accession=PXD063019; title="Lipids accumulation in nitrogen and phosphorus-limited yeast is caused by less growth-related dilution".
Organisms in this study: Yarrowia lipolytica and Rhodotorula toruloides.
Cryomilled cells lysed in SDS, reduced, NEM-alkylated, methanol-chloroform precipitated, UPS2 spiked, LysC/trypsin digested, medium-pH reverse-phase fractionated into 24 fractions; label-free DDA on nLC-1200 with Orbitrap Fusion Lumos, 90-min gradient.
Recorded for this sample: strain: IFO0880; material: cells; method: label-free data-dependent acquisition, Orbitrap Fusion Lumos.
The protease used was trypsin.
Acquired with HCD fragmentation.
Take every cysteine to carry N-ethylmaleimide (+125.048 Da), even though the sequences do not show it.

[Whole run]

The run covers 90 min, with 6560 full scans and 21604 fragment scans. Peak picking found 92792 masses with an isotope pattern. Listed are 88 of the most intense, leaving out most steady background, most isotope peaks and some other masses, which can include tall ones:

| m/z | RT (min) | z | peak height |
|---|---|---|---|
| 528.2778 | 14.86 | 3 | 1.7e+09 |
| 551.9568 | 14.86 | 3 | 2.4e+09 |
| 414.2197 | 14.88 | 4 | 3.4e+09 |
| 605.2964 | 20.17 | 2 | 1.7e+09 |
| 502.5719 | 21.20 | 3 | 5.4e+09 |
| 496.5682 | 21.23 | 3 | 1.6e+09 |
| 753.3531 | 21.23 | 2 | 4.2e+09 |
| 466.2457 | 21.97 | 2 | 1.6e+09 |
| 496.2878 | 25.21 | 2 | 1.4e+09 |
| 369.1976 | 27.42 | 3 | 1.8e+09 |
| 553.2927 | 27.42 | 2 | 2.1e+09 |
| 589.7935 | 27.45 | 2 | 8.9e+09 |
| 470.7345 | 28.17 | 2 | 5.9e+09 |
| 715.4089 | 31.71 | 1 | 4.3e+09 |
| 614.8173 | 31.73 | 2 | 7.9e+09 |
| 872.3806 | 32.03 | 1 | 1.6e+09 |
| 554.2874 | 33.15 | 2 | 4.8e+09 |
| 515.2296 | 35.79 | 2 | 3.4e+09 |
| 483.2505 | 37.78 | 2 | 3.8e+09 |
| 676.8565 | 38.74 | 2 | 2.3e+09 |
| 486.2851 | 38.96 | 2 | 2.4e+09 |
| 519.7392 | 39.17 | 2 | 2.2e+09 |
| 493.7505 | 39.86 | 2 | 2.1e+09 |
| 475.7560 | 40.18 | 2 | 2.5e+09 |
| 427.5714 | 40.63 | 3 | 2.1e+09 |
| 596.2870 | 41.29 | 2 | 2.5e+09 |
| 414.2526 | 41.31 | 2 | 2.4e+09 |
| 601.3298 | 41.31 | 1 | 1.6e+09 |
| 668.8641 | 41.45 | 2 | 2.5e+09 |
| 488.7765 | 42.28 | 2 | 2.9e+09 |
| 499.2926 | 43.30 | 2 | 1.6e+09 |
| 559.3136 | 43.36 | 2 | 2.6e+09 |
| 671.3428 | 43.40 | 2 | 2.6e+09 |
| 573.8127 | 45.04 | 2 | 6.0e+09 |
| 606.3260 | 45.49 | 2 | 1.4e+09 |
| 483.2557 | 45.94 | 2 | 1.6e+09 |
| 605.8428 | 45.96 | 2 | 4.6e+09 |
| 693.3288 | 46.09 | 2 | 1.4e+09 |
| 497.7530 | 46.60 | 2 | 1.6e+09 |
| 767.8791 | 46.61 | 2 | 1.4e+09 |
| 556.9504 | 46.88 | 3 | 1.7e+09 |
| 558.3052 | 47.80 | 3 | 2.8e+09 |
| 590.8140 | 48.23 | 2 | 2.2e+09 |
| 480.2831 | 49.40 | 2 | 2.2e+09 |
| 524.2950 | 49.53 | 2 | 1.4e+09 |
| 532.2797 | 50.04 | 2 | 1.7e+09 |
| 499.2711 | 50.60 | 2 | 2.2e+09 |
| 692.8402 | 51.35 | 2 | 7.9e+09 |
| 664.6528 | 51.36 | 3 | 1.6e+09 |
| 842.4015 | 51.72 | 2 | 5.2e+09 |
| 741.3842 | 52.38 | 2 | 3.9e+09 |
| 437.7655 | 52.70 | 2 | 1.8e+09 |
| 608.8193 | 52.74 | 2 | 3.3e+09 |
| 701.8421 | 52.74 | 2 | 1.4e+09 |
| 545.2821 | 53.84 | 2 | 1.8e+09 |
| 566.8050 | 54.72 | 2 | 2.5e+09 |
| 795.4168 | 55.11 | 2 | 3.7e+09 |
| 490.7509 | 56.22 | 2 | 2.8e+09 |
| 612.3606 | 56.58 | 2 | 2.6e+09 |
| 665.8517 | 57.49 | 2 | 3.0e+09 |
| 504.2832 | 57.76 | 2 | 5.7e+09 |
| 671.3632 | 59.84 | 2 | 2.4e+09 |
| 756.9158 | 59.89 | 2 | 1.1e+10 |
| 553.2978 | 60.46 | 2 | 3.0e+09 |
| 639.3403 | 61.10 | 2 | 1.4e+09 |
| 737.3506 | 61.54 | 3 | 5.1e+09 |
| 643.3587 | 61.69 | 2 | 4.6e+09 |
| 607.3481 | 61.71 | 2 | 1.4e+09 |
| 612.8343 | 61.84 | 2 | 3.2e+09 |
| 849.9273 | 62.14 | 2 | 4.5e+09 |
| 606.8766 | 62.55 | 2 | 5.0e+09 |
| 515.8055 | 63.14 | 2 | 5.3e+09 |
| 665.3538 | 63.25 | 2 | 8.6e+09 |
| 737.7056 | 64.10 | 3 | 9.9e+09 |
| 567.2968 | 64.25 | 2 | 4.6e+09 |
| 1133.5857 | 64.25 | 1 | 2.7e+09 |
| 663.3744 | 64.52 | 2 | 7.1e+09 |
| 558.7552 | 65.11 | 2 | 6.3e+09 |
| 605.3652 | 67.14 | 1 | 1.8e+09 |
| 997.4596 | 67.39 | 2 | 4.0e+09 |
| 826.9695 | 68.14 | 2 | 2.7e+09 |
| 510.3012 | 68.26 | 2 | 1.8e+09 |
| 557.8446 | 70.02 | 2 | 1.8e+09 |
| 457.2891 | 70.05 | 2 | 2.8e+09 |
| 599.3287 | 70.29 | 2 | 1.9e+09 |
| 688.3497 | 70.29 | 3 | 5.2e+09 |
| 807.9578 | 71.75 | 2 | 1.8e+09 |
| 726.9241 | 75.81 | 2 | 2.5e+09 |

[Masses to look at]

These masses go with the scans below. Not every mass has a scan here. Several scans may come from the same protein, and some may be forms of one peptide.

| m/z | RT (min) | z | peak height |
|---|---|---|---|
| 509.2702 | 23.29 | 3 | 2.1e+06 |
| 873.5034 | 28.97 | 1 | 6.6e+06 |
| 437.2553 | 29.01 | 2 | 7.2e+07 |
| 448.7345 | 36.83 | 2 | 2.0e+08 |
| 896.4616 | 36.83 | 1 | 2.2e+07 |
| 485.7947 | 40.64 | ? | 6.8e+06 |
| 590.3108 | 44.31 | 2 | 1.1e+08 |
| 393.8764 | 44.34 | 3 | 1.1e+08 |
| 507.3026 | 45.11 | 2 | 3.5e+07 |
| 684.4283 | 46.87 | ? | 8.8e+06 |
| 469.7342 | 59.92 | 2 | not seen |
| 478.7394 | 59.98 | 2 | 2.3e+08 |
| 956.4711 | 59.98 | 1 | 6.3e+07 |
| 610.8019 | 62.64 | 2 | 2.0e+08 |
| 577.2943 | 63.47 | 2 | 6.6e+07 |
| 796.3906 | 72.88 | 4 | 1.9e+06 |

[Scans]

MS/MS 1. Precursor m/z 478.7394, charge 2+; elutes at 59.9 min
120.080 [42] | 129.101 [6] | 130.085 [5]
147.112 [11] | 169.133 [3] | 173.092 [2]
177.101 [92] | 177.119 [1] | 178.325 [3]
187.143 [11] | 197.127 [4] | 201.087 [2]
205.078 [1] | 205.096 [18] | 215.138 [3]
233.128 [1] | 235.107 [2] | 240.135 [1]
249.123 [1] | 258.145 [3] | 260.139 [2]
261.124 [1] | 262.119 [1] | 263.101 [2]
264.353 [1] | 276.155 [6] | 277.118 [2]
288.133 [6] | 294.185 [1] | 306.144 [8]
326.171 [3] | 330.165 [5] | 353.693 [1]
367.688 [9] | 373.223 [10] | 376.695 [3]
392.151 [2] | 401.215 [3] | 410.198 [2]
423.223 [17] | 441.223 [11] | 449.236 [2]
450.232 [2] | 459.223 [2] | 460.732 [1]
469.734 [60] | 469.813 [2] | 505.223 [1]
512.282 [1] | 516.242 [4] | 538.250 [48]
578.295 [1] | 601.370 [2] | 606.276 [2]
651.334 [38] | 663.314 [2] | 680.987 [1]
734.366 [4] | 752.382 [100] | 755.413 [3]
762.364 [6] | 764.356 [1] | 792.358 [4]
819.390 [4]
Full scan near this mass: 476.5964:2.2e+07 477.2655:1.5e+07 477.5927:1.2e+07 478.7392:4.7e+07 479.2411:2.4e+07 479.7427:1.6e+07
Matched peaks:
y1: 147.112
y2: 276.155
y3: 423.223
y4: 538.250
y5: 651.334
y5^2: 326.171
y6: 752.382
y6^2: 376.695
y7^2: 450.232
b2: 205.096
b3: 306.144
y1-18: 129.101
y1-17: 130.085
y2-18: 258.145
y6-18: 734.366
y6-18^2: 367.688
y7-18^2: 441.223
b3-18: 288.133
b4-18: 401.215
b5-18: 516.242
b6-18: 663.314
b7-18: 792.358
a2: 177.101
precursor-18^2: 469.734
internal TI-28: 187.143
internal TI-18: 197.127
internal TI: 215.138
internal DF-28: 235.107
internal FT: 249.123
internal DF: 263.101
internal FE: 277.118
internal TID: 330.165
Imm-F: 120.080
Assignment: GFTIDFEK (very high)
From: BY PROTMAP: gi|647402115|emb|CDR48423.1| RHTO0S17e03268g1_1 [Rhodosporidium toruloides] (FGENESH: predicted gene_13.17, A0A0K3CT05)

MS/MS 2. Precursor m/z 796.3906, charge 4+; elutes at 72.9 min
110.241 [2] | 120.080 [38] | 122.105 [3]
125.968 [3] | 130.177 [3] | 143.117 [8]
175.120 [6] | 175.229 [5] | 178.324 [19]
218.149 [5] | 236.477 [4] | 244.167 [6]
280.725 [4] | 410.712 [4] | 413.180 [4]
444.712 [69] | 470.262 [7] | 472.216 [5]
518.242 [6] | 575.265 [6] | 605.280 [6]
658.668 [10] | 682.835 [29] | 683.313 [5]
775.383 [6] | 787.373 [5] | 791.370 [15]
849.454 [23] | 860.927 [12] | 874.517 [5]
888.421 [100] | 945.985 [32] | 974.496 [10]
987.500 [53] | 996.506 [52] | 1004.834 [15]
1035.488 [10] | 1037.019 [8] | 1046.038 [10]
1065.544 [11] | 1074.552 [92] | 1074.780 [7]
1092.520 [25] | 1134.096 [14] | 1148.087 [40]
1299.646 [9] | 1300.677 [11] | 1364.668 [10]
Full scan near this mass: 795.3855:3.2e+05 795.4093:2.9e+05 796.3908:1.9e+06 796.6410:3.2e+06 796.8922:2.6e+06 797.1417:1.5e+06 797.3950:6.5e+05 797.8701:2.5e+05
Matched peaks:
y2: 218.149
y5: 605.280
y6: 791.370
y7: 888.421
y7^2: 444.712
y8: 1035.488
y8^2: 518.242
y9: 1092.520
y27^3: 1004.834
b5: 470.262
b8: 849.454
b12: 1300.677
b16^2: 860.927
b18^2: 945.985
b19^2: 996.506
b20^2: 1046.038
b21^2: 1074.552
b22^2: 1148.087
b19-18^2: 987.500
b20-18^2: 1037.019
b21-18^2: 1065.544
a2: 143.117
Imm-F: 120.080
Assignment: AVVEAIHEPPQEPHADGITVGFPWEEEAK (high)
From: Nuclear protein localization protein 4 (FGENESH: predicted gene_5.333, A0A0K3CED4)

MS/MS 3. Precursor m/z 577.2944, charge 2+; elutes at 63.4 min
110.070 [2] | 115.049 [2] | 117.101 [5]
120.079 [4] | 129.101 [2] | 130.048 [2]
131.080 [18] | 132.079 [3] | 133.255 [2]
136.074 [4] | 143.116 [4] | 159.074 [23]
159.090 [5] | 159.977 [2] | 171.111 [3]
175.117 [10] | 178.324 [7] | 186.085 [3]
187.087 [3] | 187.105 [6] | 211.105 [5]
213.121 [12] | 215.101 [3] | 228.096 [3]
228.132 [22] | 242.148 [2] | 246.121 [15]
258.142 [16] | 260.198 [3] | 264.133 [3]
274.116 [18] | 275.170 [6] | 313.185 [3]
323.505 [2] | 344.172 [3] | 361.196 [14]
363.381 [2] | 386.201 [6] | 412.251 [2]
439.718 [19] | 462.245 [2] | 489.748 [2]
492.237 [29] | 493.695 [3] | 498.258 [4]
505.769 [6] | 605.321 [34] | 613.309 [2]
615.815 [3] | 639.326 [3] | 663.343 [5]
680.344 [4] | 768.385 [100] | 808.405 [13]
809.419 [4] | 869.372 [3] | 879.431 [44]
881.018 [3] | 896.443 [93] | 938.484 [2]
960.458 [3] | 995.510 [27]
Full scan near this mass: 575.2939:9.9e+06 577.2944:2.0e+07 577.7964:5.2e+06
Matched peaks:
y1: 175.117
y2: 361.196
y3: 492.237
y4: 605.321
y5: 768.385
y6: 896.443
y7: 995.510
y7^2: 498.258
b2: 159.074
b3: 258.142
b4: 386.201
y2-17: 344.172
y7-17^2: 489.748
a2: 131.080
internal AV-28: 143.116
internal AV: 171.111
internal VQ: 228.132
Imm-Y: 136.074
Imm-W: 159.090
Assignment: SAVQYIMWR (very high)
From: BY PROTMAP: gi|472586193|gb|EMS23721.1| elongation factor 3 [Rhodosporidium toruloides NP11] gi|647397721|emb|CDR40957.1| RHTO0S05e09714g1_1 [Rhodosporidium toruloides] (FGENESH: predicted gene_12.262, A0A0K3CSR9)

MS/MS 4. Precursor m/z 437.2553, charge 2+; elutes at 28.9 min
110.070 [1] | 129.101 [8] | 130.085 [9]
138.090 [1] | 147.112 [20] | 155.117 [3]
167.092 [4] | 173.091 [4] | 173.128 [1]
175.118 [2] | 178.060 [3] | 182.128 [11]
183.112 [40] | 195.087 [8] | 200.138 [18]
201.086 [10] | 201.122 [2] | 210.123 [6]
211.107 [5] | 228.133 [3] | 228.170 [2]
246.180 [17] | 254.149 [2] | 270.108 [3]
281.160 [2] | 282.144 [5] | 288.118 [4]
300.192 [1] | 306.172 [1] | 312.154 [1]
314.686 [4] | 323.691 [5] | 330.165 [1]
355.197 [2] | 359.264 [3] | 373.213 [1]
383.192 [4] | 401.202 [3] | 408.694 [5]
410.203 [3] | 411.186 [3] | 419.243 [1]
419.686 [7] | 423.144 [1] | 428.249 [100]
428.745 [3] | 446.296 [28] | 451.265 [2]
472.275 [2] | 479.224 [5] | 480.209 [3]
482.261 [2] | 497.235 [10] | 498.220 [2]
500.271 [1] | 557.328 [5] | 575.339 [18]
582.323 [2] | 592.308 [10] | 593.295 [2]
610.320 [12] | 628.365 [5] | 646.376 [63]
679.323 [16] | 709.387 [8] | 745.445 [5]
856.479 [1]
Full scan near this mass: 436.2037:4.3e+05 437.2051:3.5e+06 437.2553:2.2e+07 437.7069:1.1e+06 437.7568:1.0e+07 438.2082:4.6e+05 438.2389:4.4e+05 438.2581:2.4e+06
Matched peaks:
y1: 147.112
y2: 246.180
y3: 359.264
y4: 446.296
y5: 575.339
y6: 646.376
y6^2: 323.691
y7: 745.445
b2: 228.133
y1-18: 129.101
y1-17: 130.085
y2-18: 228.170
y5-18: 557.328
y6-18: 628.365
y6-18^2: 314.686
b2-18: 210.123
b2-17: 211.107
b3-18: 281.160
b3-17: 282.144
b4-18: 410.203
b4-17: 411.186
b5-18: 497.235
b5-17: 498.220
b6-18: 610.320
b7-18: 709.387
a2: 200.138
precursor-18^2: 428.249
precursor-17^2: 428.745
internal AE-28: 173.091
internal SI-28: 173.128
internal SI-18: 183.112
internal AE: 201.086
internal SI: 201.122
internal AES-18: 270.108
internal AES: 288.118
internal SIV: 300.192
internal ESI-18: 312.154
internal ESI: 330.165
internal AESI: 401.202
Assignment: QVAESIVK (very high)
From: GDP-L-fucose synthase (FGENESH: predicted gene_10.264, A0A0K3CQT2)

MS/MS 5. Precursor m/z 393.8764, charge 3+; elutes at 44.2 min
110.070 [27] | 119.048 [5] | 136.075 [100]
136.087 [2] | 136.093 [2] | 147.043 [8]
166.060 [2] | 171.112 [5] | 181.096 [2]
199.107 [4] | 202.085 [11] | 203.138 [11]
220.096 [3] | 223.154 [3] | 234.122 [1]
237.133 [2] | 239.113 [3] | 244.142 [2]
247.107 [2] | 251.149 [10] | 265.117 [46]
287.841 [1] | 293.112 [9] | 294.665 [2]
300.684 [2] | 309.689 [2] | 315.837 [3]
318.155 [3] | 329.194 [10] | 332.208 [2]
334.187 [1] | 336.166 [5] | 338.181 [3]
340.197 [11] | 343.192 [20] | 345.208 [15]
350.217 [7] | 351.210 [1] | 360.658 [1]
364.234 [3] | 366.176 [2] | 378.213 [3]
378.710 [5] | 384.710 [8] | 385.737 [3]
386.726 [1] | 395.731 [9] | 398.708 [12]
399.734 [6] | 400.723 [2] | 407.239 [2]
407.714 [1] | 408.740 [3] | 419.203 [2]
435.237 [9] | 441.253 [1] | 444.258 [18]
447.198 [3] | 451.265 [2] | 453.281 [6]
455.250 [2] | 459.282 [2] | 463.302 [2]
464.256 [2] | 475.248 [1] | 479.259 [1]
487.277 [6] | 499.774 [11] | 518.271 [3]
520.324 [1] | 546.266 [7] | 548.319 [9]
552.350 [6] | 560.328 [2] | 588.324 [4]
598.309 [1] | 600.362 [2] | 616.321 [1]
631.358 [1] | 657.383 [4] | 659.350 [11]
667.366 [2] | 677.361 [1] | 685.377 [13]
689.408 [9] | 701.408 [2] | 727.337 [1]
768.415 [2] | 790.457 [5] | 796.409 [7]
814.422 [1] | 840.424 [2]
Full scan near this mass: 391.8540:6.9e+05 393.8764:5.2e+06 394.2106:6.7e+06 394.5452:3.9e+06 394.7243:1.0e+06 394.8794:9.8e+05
Matched peaks:
y2: 203.138
y3: 340.197
y4: 453.281
y5: 552.350
y6: 689.408
y6^2: 345.208
y7: 790.457
y7^2: 395.731
y8^2: 444.258
b2: 293.112
b6: 727.337
b7: 840.424
y7-18^2: 386.726
y9-18^2: 499.774
a2: 265.117
internal PT-28: 171.112
internal PT-18: 181.096
internal PT: 199.107
internal IH-28: 223.154
internal HV: 237.133
internal TH: 239.113
internal IH: 251.149
internal PTH-18: 318.155
internal PTH: 336.166
internal THV: 338.181
internal HVI: 350.217
internal IHL: 364.234
internal PTHV: 435.237
internal THVI: 451.265
internal VIHL: 463.302
internal HVIH: 487.277
internal PTHVI: 548.319
internal PTHVIH: 685.377
Imm-H: 110.070
Imm-Y: 136.075
Assignment: YEPTHVIHLA (very high)
From: GDP-L-fucose synthase (FGENESH: predicted gene_10.264, A0A0K3CQT2)

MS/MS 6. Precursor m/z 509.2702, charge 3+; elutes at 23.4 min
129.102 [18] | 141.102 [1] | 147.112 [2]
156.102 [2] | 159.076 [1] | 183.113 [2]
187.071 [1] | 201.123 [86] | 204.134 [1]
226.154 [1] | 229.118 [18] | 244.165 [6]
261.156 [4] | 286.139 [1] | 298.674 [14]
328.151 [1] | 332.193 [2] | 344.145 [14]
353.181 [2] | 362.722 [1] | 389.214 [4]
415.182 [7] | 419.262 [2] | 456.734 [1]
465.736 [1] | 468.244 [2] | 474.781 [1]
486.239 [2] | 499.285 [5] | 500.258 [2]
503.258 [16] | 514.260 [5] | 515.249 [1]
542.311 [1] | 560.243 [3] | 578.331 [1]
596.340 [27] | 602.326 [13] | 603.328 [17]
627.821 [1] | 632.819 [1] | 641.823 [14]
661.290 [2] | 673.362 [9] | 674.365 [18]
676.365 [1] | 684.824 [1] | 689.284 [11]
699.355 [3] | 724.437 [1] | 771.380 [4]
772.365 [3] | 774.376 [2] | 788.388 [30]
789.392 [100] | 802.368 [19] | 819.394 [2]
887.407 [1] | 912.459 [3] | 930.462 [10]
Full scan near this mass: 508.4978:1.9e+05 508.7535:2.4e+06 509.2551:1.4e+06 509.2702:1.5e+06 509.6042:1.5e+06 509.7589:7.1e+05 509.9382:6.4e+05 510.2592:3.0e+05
Matched peaks:
y1: 147.112
y2: 244.165
y5: 499.285
y6: 596.340
y6^2: 298.674
y7: 724.437
y7^2: 362.722
y8^2: 419.262
y12^2: 676.365
b5: 560.243
b6: 689.284
b7: 802.368
b8: 930.462
b8^2: 465.736
b9^2: 514.260
b12^2: 641.823
y1-18: 129.102
y2-18: 226.154
y6-18: 578.331
y9-18^2: 474.781
b8-18: 912.459
b8-18^2: 456.734
b12-18^2: 632.819
a6: 661.290
a7: 774.376
internal PPSA: 353.181
Assignment: SSNRDELKPPSAPK (very high)
From: BY PROTMAP: gi|472582241|gb|EMS19937.1| RanBP1 domain containing protein [Rhodosporidium toruloides NP11] gi|647399656|emb|CDR44554.1| RHTO0S09e06150g1_1 [Rhodosporidium toruloides] (FGENESH: predicted gene_11.90, A0A0K3CLA5)
Probable second peptide in the scan: DIDAVNGAGGK (2+, m/z 508.75): y2 204.134, b2 229.118, y3 261.156, y4 332.193, b3 344.145, y5 389.214, b4 415.182, y6 503.258, y7 602.326, y8 673.362, y9 788.388

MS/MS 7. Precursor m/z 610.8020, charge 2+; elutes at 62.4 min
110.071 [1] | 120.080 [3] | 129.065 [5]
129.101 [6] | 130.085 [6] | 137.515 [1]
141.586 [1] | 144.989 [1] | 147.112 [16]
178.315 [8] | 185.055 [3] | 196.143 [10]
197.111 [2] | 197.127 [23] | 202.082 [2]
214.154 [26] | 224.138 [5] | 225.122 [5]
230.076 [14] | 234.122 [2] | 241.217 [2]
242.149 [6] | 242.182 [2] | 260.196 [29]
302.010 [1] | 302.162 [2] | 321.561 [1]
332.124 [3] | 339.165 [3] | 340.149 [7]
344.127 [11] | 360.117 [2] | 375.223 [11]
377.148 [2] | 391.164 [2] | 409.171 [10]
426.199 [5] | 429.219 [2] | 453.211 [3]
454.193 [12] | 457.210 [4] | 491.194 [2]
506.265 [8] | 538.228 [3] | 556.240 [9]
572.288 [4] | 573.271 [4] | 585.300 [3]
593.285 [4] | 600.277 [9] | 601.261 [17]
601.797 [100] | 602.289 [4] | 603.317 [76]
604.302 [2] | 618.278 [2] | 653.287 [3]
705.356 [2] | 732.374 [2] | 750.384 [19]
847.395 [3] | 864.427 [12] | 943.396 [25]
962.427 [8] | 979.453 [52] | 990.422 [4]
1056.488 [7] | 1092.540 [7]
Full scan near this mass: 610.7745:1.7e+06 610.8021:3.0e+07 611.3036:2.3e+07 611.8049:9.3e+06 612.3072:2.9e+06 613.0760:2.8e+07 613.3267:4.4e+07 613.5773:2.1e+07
Matched peaks:
y1: 147.112
y2: 260.196
y3: 375.223
y4: 506.265
y5: 603.317
y5^2: 302.162
y6: 750.384
y7: 864.427
y8: 979.453
y9: 1092.540
b2: 242.149
y1-18: 129.101
y1-17: 130.085
y5-18: 585.300
y6-18: 732.374
y7-17: 847.395
y8-17: 962.427
b2-18: 224.138
b2-17: 225.122
b3-18: 339.165
b3-17: 340.149
b4-18: 453.211
b4-17: 454.193
b5-18: 600.277
b5-17: 601.261
b8-18: 943.396
b9-18: 1056.488
a2: 214.154
precursor-18^2: 601.797
precursor-17^2: 602.289
internal DN-28: 202.082
internal DN: 230.076
internal PMD: 344.127
internal DNF: 377.148
internal PMDL: 457.210
internal FPMD: 491.194
Imm-F: 120.080
Assignment: QIDNFPMDLK (very high)
From: BY PROTMAP: gi|472586193|gb|EMS23721.1| elongation factor 3 [Rhodosporidium toruloides NP11] gi|647397721|emb|CDR40957.1| RHTO0S05e09714g1_1 [Rhodosporidium toruloides] (FGENESH: predicted gene_12.262, A0A0K3CSR9)

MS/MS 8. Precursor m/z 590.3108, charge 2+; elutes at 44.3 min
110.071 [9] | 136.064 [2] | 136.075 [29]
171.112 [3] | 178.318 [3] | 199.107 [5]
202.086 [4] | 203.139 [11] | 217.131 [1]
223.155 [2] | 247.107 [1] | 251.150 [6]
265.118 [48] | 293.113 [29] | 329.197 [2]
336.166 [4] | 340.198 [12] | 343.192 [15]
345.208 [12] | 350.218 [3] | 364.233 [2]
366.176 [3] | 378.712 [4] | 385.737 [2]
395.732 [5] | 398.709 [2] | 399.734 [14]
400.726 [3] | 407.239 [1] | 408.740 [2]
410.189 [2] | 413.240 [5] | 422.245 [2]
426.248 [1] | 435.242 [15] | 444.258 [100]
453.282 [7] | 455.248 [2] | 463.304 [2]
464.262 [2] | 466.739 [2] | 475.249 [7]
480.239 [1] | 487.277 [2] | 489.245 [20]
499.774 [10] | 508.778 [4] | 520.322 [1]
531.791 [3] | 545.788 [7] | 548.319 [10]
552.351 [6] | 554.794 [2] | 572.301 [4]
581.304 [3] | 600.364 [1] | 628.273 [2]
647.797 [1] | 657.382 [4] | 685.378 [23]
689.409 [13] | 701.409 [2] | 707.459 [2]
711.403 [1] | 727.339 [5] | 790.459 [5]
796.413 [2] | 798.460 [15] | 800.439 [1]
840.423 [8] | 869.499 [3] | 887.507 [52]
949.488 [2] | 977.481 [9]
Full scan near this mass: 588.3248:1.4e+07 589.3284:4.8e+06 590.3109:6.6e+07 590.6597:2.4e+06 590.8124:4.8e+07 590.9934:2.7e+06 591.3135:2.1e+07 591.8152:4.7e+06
Same neutral mass as scan 5, at another charge and at about the same time. Shared peaks include that scan's y3, y4, y5, y6, y6^2, y7, y7^2 and y8^2.
Matched peaks:
y2: 203.139
y3: 340.198
y4: 453.282
y5: 552.351
y6: 689.409
y6^2: 345.208
y7: 790.459
y7^2: 395.732
y8: 887.507
y8^2: 444.258
y9^2: 508.778
b2: 293.113
b5: 628.273
b6: 727.339
b7: 840.423
b8: 977.481
b8^2: 489.245
b9^2: 545.788
y8-18: 869.499
y9-18^2: 499.774
b8-18^2: 480.239
a2: 265.118
a8: 949.488
precursor-18^2: 581.304
internal PT-28: 171.112
internal PT: 199.107
internal IH-28: 223.155
internal IH: 251.150
internal PTH: 336.166
internal HVI: 350.218
internal IHL: 364.233
internal VIHL: 463.304
internal HVIH: 487.277
internal PTHVI: 548.319
internal PTHVIH: 685.378
Imm-H: 110.071
Imm-Y: 136.075
Assignment: YEPTHVIHLA (very high)
From: GDP-L-fucose synthase (FGENESH: predicted gene_10.264, A0A0K3CQT2)

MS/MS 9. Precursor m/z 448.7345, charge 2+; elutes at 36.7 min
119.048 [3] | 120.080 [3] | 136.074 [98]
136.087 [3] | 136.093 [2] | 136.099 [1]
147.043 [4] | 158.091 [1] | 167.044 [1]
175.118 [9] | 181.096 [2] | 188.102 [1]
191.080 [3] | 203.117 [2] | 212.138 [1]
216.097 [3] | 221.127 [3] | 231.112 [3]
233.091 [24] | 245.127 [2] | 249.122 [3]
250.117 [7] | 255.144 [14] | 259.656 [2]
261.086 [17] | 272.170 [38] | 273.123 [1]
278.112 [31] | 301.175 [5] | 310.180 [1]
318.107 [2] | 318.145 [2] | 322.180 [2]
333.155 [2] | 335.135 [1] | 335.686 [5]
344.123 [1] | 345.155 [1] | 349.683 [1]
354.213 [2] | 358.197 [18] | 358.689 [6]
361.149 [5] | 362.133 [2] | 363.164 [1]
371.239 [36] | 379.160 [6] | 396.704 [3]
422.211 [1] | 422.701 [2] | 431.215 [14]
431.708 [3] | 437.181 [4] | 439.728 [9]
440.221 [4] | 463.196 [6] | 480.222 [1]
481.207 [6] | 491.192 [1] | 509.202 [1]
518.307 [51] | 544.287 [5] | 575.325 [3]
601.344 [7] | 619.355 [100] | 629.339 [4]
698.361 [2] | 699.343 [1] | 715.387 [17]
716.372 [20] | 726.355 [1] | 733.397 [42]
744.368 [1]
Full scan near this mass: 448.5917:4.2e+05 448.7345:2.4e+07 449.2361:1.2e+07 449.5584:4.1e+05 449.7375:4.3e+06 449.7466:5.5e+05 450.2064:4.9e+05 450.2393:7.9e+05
Matched peaks:
y1: 175.118
y2: 272.170
y3: 371.239
y4: 518.307
y4^2: 259.656
y5: 619.355
y5^2: 310.180
y6: 733.397
b2: 278.112
b3: 379.160
y1-17: 158.091
y2-17: 255.144
y3-17: 354.213
y5-18: 601.344
y5-18^2: 301.175
y6-18: 715.387
y6-17: 716.372
y6-18^2: 358.197
y6-17^2: 358.689
b2-17: 261.086
b3-18: 361.149
b3-17: 362.133
b4-17: 509.202
a2: 250.117
precursor-18^2: 439.728
precursor-17^2: 440.221
internal NT-28: 188.102
internal NT: 216.097
internal TF-28: 221.127
internal TF-18: 231.112
internal TF: 249.122
internal NTF-18: 345.155
internal NTF: 363.164
Imm-F: 120.080
Imm-Y: 136.074
Assignment: YNTFVPR (very high)
From: BY PROTMAP: gi|472586193|gb|EMS23721.1| elongation factor 3 [Rhodosporidium toruloides NP11] gi|647397721|emb|CDR40957.1| RHTO0S05e09714g1_1 [Rhodosporidium toruloides] (FGENESH: predicted gene_12.262, A0A0K3CSR9)

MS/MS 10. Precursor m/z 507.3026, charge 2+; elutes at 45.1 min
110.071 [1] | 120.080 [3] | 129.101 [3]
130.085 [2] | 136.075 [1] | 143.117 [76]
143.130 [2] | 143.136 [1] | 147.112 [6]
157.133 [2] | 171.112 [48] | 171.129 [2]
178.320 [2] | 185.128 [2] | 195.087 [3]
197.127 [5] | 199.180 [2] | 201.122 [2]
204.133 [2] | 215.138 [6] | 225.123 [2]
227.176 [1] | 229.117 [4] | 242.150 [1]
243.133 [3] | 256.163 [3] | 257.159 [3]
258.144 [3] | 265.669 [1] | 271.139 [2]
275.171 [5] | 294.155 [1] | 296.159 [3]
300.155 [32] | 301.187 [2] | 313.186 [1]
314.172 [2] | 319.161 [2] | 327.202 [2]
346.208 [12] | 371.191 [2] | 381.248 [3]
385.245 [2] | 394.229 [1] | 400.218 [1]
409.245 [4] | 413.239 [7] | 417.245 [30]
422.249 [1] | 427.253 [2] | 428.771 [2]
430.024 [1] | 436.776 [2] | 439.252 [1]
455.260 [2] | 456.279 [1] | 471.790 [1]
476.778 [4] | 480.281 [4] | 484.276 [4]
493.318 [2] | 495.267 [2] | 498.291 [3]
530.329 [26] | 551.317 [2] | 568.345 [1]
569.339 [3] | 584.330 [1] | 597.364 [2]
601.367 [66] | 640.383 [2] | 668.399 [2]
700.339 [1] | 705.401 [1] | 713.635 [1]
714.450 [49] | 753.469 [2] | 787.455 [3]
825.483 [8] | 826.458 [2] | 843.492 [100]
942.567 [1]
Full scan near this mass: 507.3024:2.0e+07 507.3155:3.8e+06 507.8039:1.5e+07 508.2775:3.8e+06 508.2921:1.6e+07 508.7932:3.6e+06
Matched peaks:
y1: 147.112
y5: 530.329
y5^2: 265.669
y6: 601.367
y6^2: 301.187
y7: 714.450
b2: 243.133
b3: 300.155
b4: 413.239
b5: 484.276
y1-18: 129.101
y1-17: 130.085
b2-18: 225.123
a2: 215.138
a4: 385.245
a5: 456.279
internal GIA: 242.150
Assignment: ELGIANVAVK (high)
From: BY PROTMAP: gi|472582241|gb|EMS19937.1| RanBP1 domain containing protein [Rhodosporidium toruloides NP11] gi|647399656|emb|CDR44554.1| RHTO0S09e06150g1_1 [Rhodosporidium toruloides] (FGENESH: predicted gene_11.90, A0A0K3CLA5)

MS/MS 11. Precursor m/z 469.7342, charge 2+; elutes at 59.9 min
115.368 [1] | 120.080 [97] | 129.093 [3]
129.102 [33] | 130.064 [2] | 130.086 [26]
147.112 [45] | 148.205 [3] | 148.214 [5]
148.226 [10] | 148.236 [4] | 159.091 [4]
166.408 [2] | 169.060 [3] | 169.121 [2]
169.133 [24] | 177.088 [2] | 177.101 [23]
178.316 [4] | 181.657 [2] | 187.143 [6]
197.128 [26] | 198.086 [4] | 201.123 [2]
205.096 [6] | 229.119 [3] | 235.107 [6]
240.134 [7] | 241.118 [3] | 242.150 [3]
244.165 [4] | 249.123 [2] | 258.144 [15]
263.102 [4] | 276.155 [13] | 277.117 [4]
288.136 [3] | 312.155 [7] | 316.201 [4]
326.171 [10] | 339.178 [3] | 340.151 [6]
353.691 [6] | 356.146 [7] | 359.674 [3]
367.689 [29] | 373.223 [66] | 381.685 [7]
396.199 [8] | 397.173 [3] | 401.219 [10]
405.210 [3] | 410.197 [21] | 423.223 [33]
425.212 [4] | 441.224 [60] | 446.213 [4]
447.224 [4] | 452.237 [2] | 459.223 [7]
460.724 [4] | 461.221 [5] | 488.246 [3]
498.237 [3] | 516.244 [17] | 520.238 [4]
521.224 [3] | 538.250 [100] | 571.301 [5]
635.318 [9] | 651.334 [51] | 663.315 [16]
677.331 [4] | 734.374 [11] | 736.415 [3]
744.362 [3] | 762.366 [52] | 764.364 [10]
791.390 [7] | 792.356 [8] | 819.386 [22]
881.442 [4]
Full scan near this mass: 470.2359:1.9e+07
Against scan 1, this peptide measures about 18.01 Da lighter. Recurring here: scan 1's b2, y1, y2, y3, y4, y5 and y5^2. Moved by the same mass, divided by the ion's charge: scan 1's b3 to 288.136, y6 to 734.374, y6^2 to 367.689, y7^2 to 441.224.
Matched peaks:
y1: 147.112
y2: 276.155
y3: 423.223
y4: 538.250
y5: 651.334
y5^2: 326.171
y6: 734.374
y6^2: 367.689
y7: 881.442
y7^2: 441.224
b2: 205.096
b3: 288.136
b4: 401.219
b5: 516.244
b6: 663.315
b7: 792.356
y1-18: 129.102
y1-17: 130.086
y2-18: 258.144
y3-18: 405.210
y4-18: 520.238
y4-17: 521.224
b5-18: 498.237
a2: 177.101
a4: 373.223
a6: 635.318
a7: 764.364
precursor-18^2: 460.724
precursor-17^2: 461.221
internal T[Dehydrated]I-28: 169.133
internal T[Dehydrated]I: 197.128
internal ID-28: 201.123
internal ID: 229.119
internal DF-28: 235.107
internal FE-28: 249.123
internal DF: 263.102
internal FE: 277.117
internal T[Dehydrated]ID: 312.155
internal FT[Dehydrated]ID: 459.223
Imm-F: 120.080
Assignment: GFT[Dehydrated]IDFEK (high)
From: BY PROTMAP: gi|647402115|emb|CDR48423.1| RHTO0S17e03268g1_1 [Rhodosporidium toruloides] (FGENESH: predicted gene_13.17, A0A0K3CT05)

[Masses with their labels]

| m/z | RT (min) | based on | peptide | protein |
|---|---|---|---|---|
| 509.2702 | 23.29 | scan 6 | SSNRDELKPPSAPK | BY PROTMAP: gi|472582241|gb|EMS19937.1| RanBP1 domain containing protein [Rhodosporidium toruloides NP11] gi|647399656|emb|CDR44554.1| RHTO0S09e06150g1_1 [Rhodosporidium toruloides] (A0A0K3CLA5) |
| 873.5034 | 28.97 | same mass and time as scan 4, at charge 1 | QVAESIVK | GDP-L-fucose synthase (A0A0K3CQT2) |
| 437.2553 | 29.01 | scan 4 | QVAESIVK | GDP-L-fucose synthase (A0A0K3CQT2) |
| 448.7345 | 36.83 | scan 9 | YNTFVPR | BY PROTMAP: gi|472586193|gb|EMS23721.1| elongation factor 3 [Rhodosporidium toruloides NP11] gi|647397721|emb|CDR40957.1| RHTO0S05e09714g1_1 [Rhodosporidium toruloides] (A0A0K3CSR9) |
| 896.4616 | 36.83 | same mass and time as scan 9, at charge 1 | YNTFVPR | BY PROTMAP: gi|472586193|gb|EMS23721.1| elongation factor 3 [Rhodosporidium toruloides NP11] gi|647397721|emb|CDR40957.1| RHTO0S05e09714g1_1 [Rhodosporidium toruloides] (A0A0K3CSR9) |
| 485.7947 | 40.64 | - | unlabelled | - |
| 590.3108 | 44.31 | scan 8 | YEPTHVIHLA | GDP-L-fucose synthase (A0A0K3CQT2) |
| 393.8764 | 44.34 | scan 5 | YEPTHVIHLA | GDP-L-fucose synthase (A0A0K3CQT2) |
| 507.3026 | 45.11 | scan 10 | ELGIANVAVK | BY PROTMAP: gi|472582241|gb|EMS19937.1| RanBP1 domain containing protein [Rhodosporidium toruloides NP11] gi|647399656|emb|CDR44554.1| RHTO0S09e06150g1_1 [Rhodosporidium toruloides] (A0A0K3CLA5) |
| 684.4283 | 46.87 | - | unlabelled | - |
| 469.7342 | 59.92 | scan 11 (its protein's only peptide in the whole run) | GFT[Dehydrated]IDFEK | BY PROTMAP: gi|647402115|emb|CDR48423.1| RHTO0S17e03268g1_1 [Rhodosporidium toruloides] (A0A0K3CT05) (rests on one peptide) |
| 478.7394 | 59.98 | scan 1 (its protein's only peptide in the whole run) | GFTIDFEK | BY PROTMAP: gi|647402115|emb|CDR48423.1| RHTO0S17e03268g1_1 [Rhodosporidium toruloides] (A0A0K3CT05) (rests on one peptide) |
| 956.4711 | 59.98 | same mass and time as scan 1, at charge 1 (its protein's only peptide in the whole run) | GFTIDFEK | BY PROTMAP: gi|647402115|emb|CDR48423.1| RHTO0S17e03268g1_1 [Rhodosporidium toruloides] (A0A0K3CT05) (rests on one peptide) |
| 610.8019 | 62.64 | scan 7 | QIDNFPMDLK | BY PROTMAP: gi|472586193|gb|EMS23721.1| elongation factor 3 [Rhodosporidium toruloides NP11] gi|647397721|emb|CDR40957.1| RHTO0S05e09714g1_1 [Rhodosporidium toruloides] (A0A0K3CSR9) |
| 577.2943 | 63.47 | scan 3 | SAVQYIMWR | BY PROTMAP: gi|472586193|gb|EMS23721.1| elongation factor 3 [Rhodosporidium toruloides NP11] gi|647397721|emb|CDR40957.1| RHTO0S05e09714g1_1 [Rhodosporidium toruloides] (A0A0K3CSR9) |
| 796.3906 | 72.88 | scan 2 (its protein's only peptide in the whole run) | AVVEAIHEPPQEPHADGITVGFPWEEEAK | Nuclear protein localization protein 4 (A0A0K3CED4) (rests on one peptide) |

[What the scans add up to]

- Scans 3, 7 and 9: 3 peptides of BY PROTMAP: gi|472586193|gb|EMS23721.1| elongation factor 3 [Rhodosporidium toruloides NP11] gi|647397721|emb|CDR40957.1| RHTO0S05e09714g1_1 [Rhodosporidium toruloides] (FGENESH: predicted gene_12.262, A0A0K3CSR9). These scans cover residues 497-506, 769-777 and 842-848 of its 1117 residues.
- Scans 4, 5 and 8: 2 peptides of GDP-L-fucose synthase (FGENESH: predicted gene_10.264, A0A0K3CQT2). These scans cover residues 66-75 and 259-266 of its 333 residues.
- Scans 6 and 10: 2 peptides of BY PROTMAP: gi|472582241|gb|EMS19937.1| RanBP1 domain containing protein [Rhodosporidium toruloides NP11] gi|647399656|emb|CDR44554.1| RHTO0S09e06150g1_1 [Rhodosporidium toruloides] (FGENESH: predicted gene_11.90, A0A0K3CLA5). These scans cover residues 390-403 and 736-745 of its 825 residues.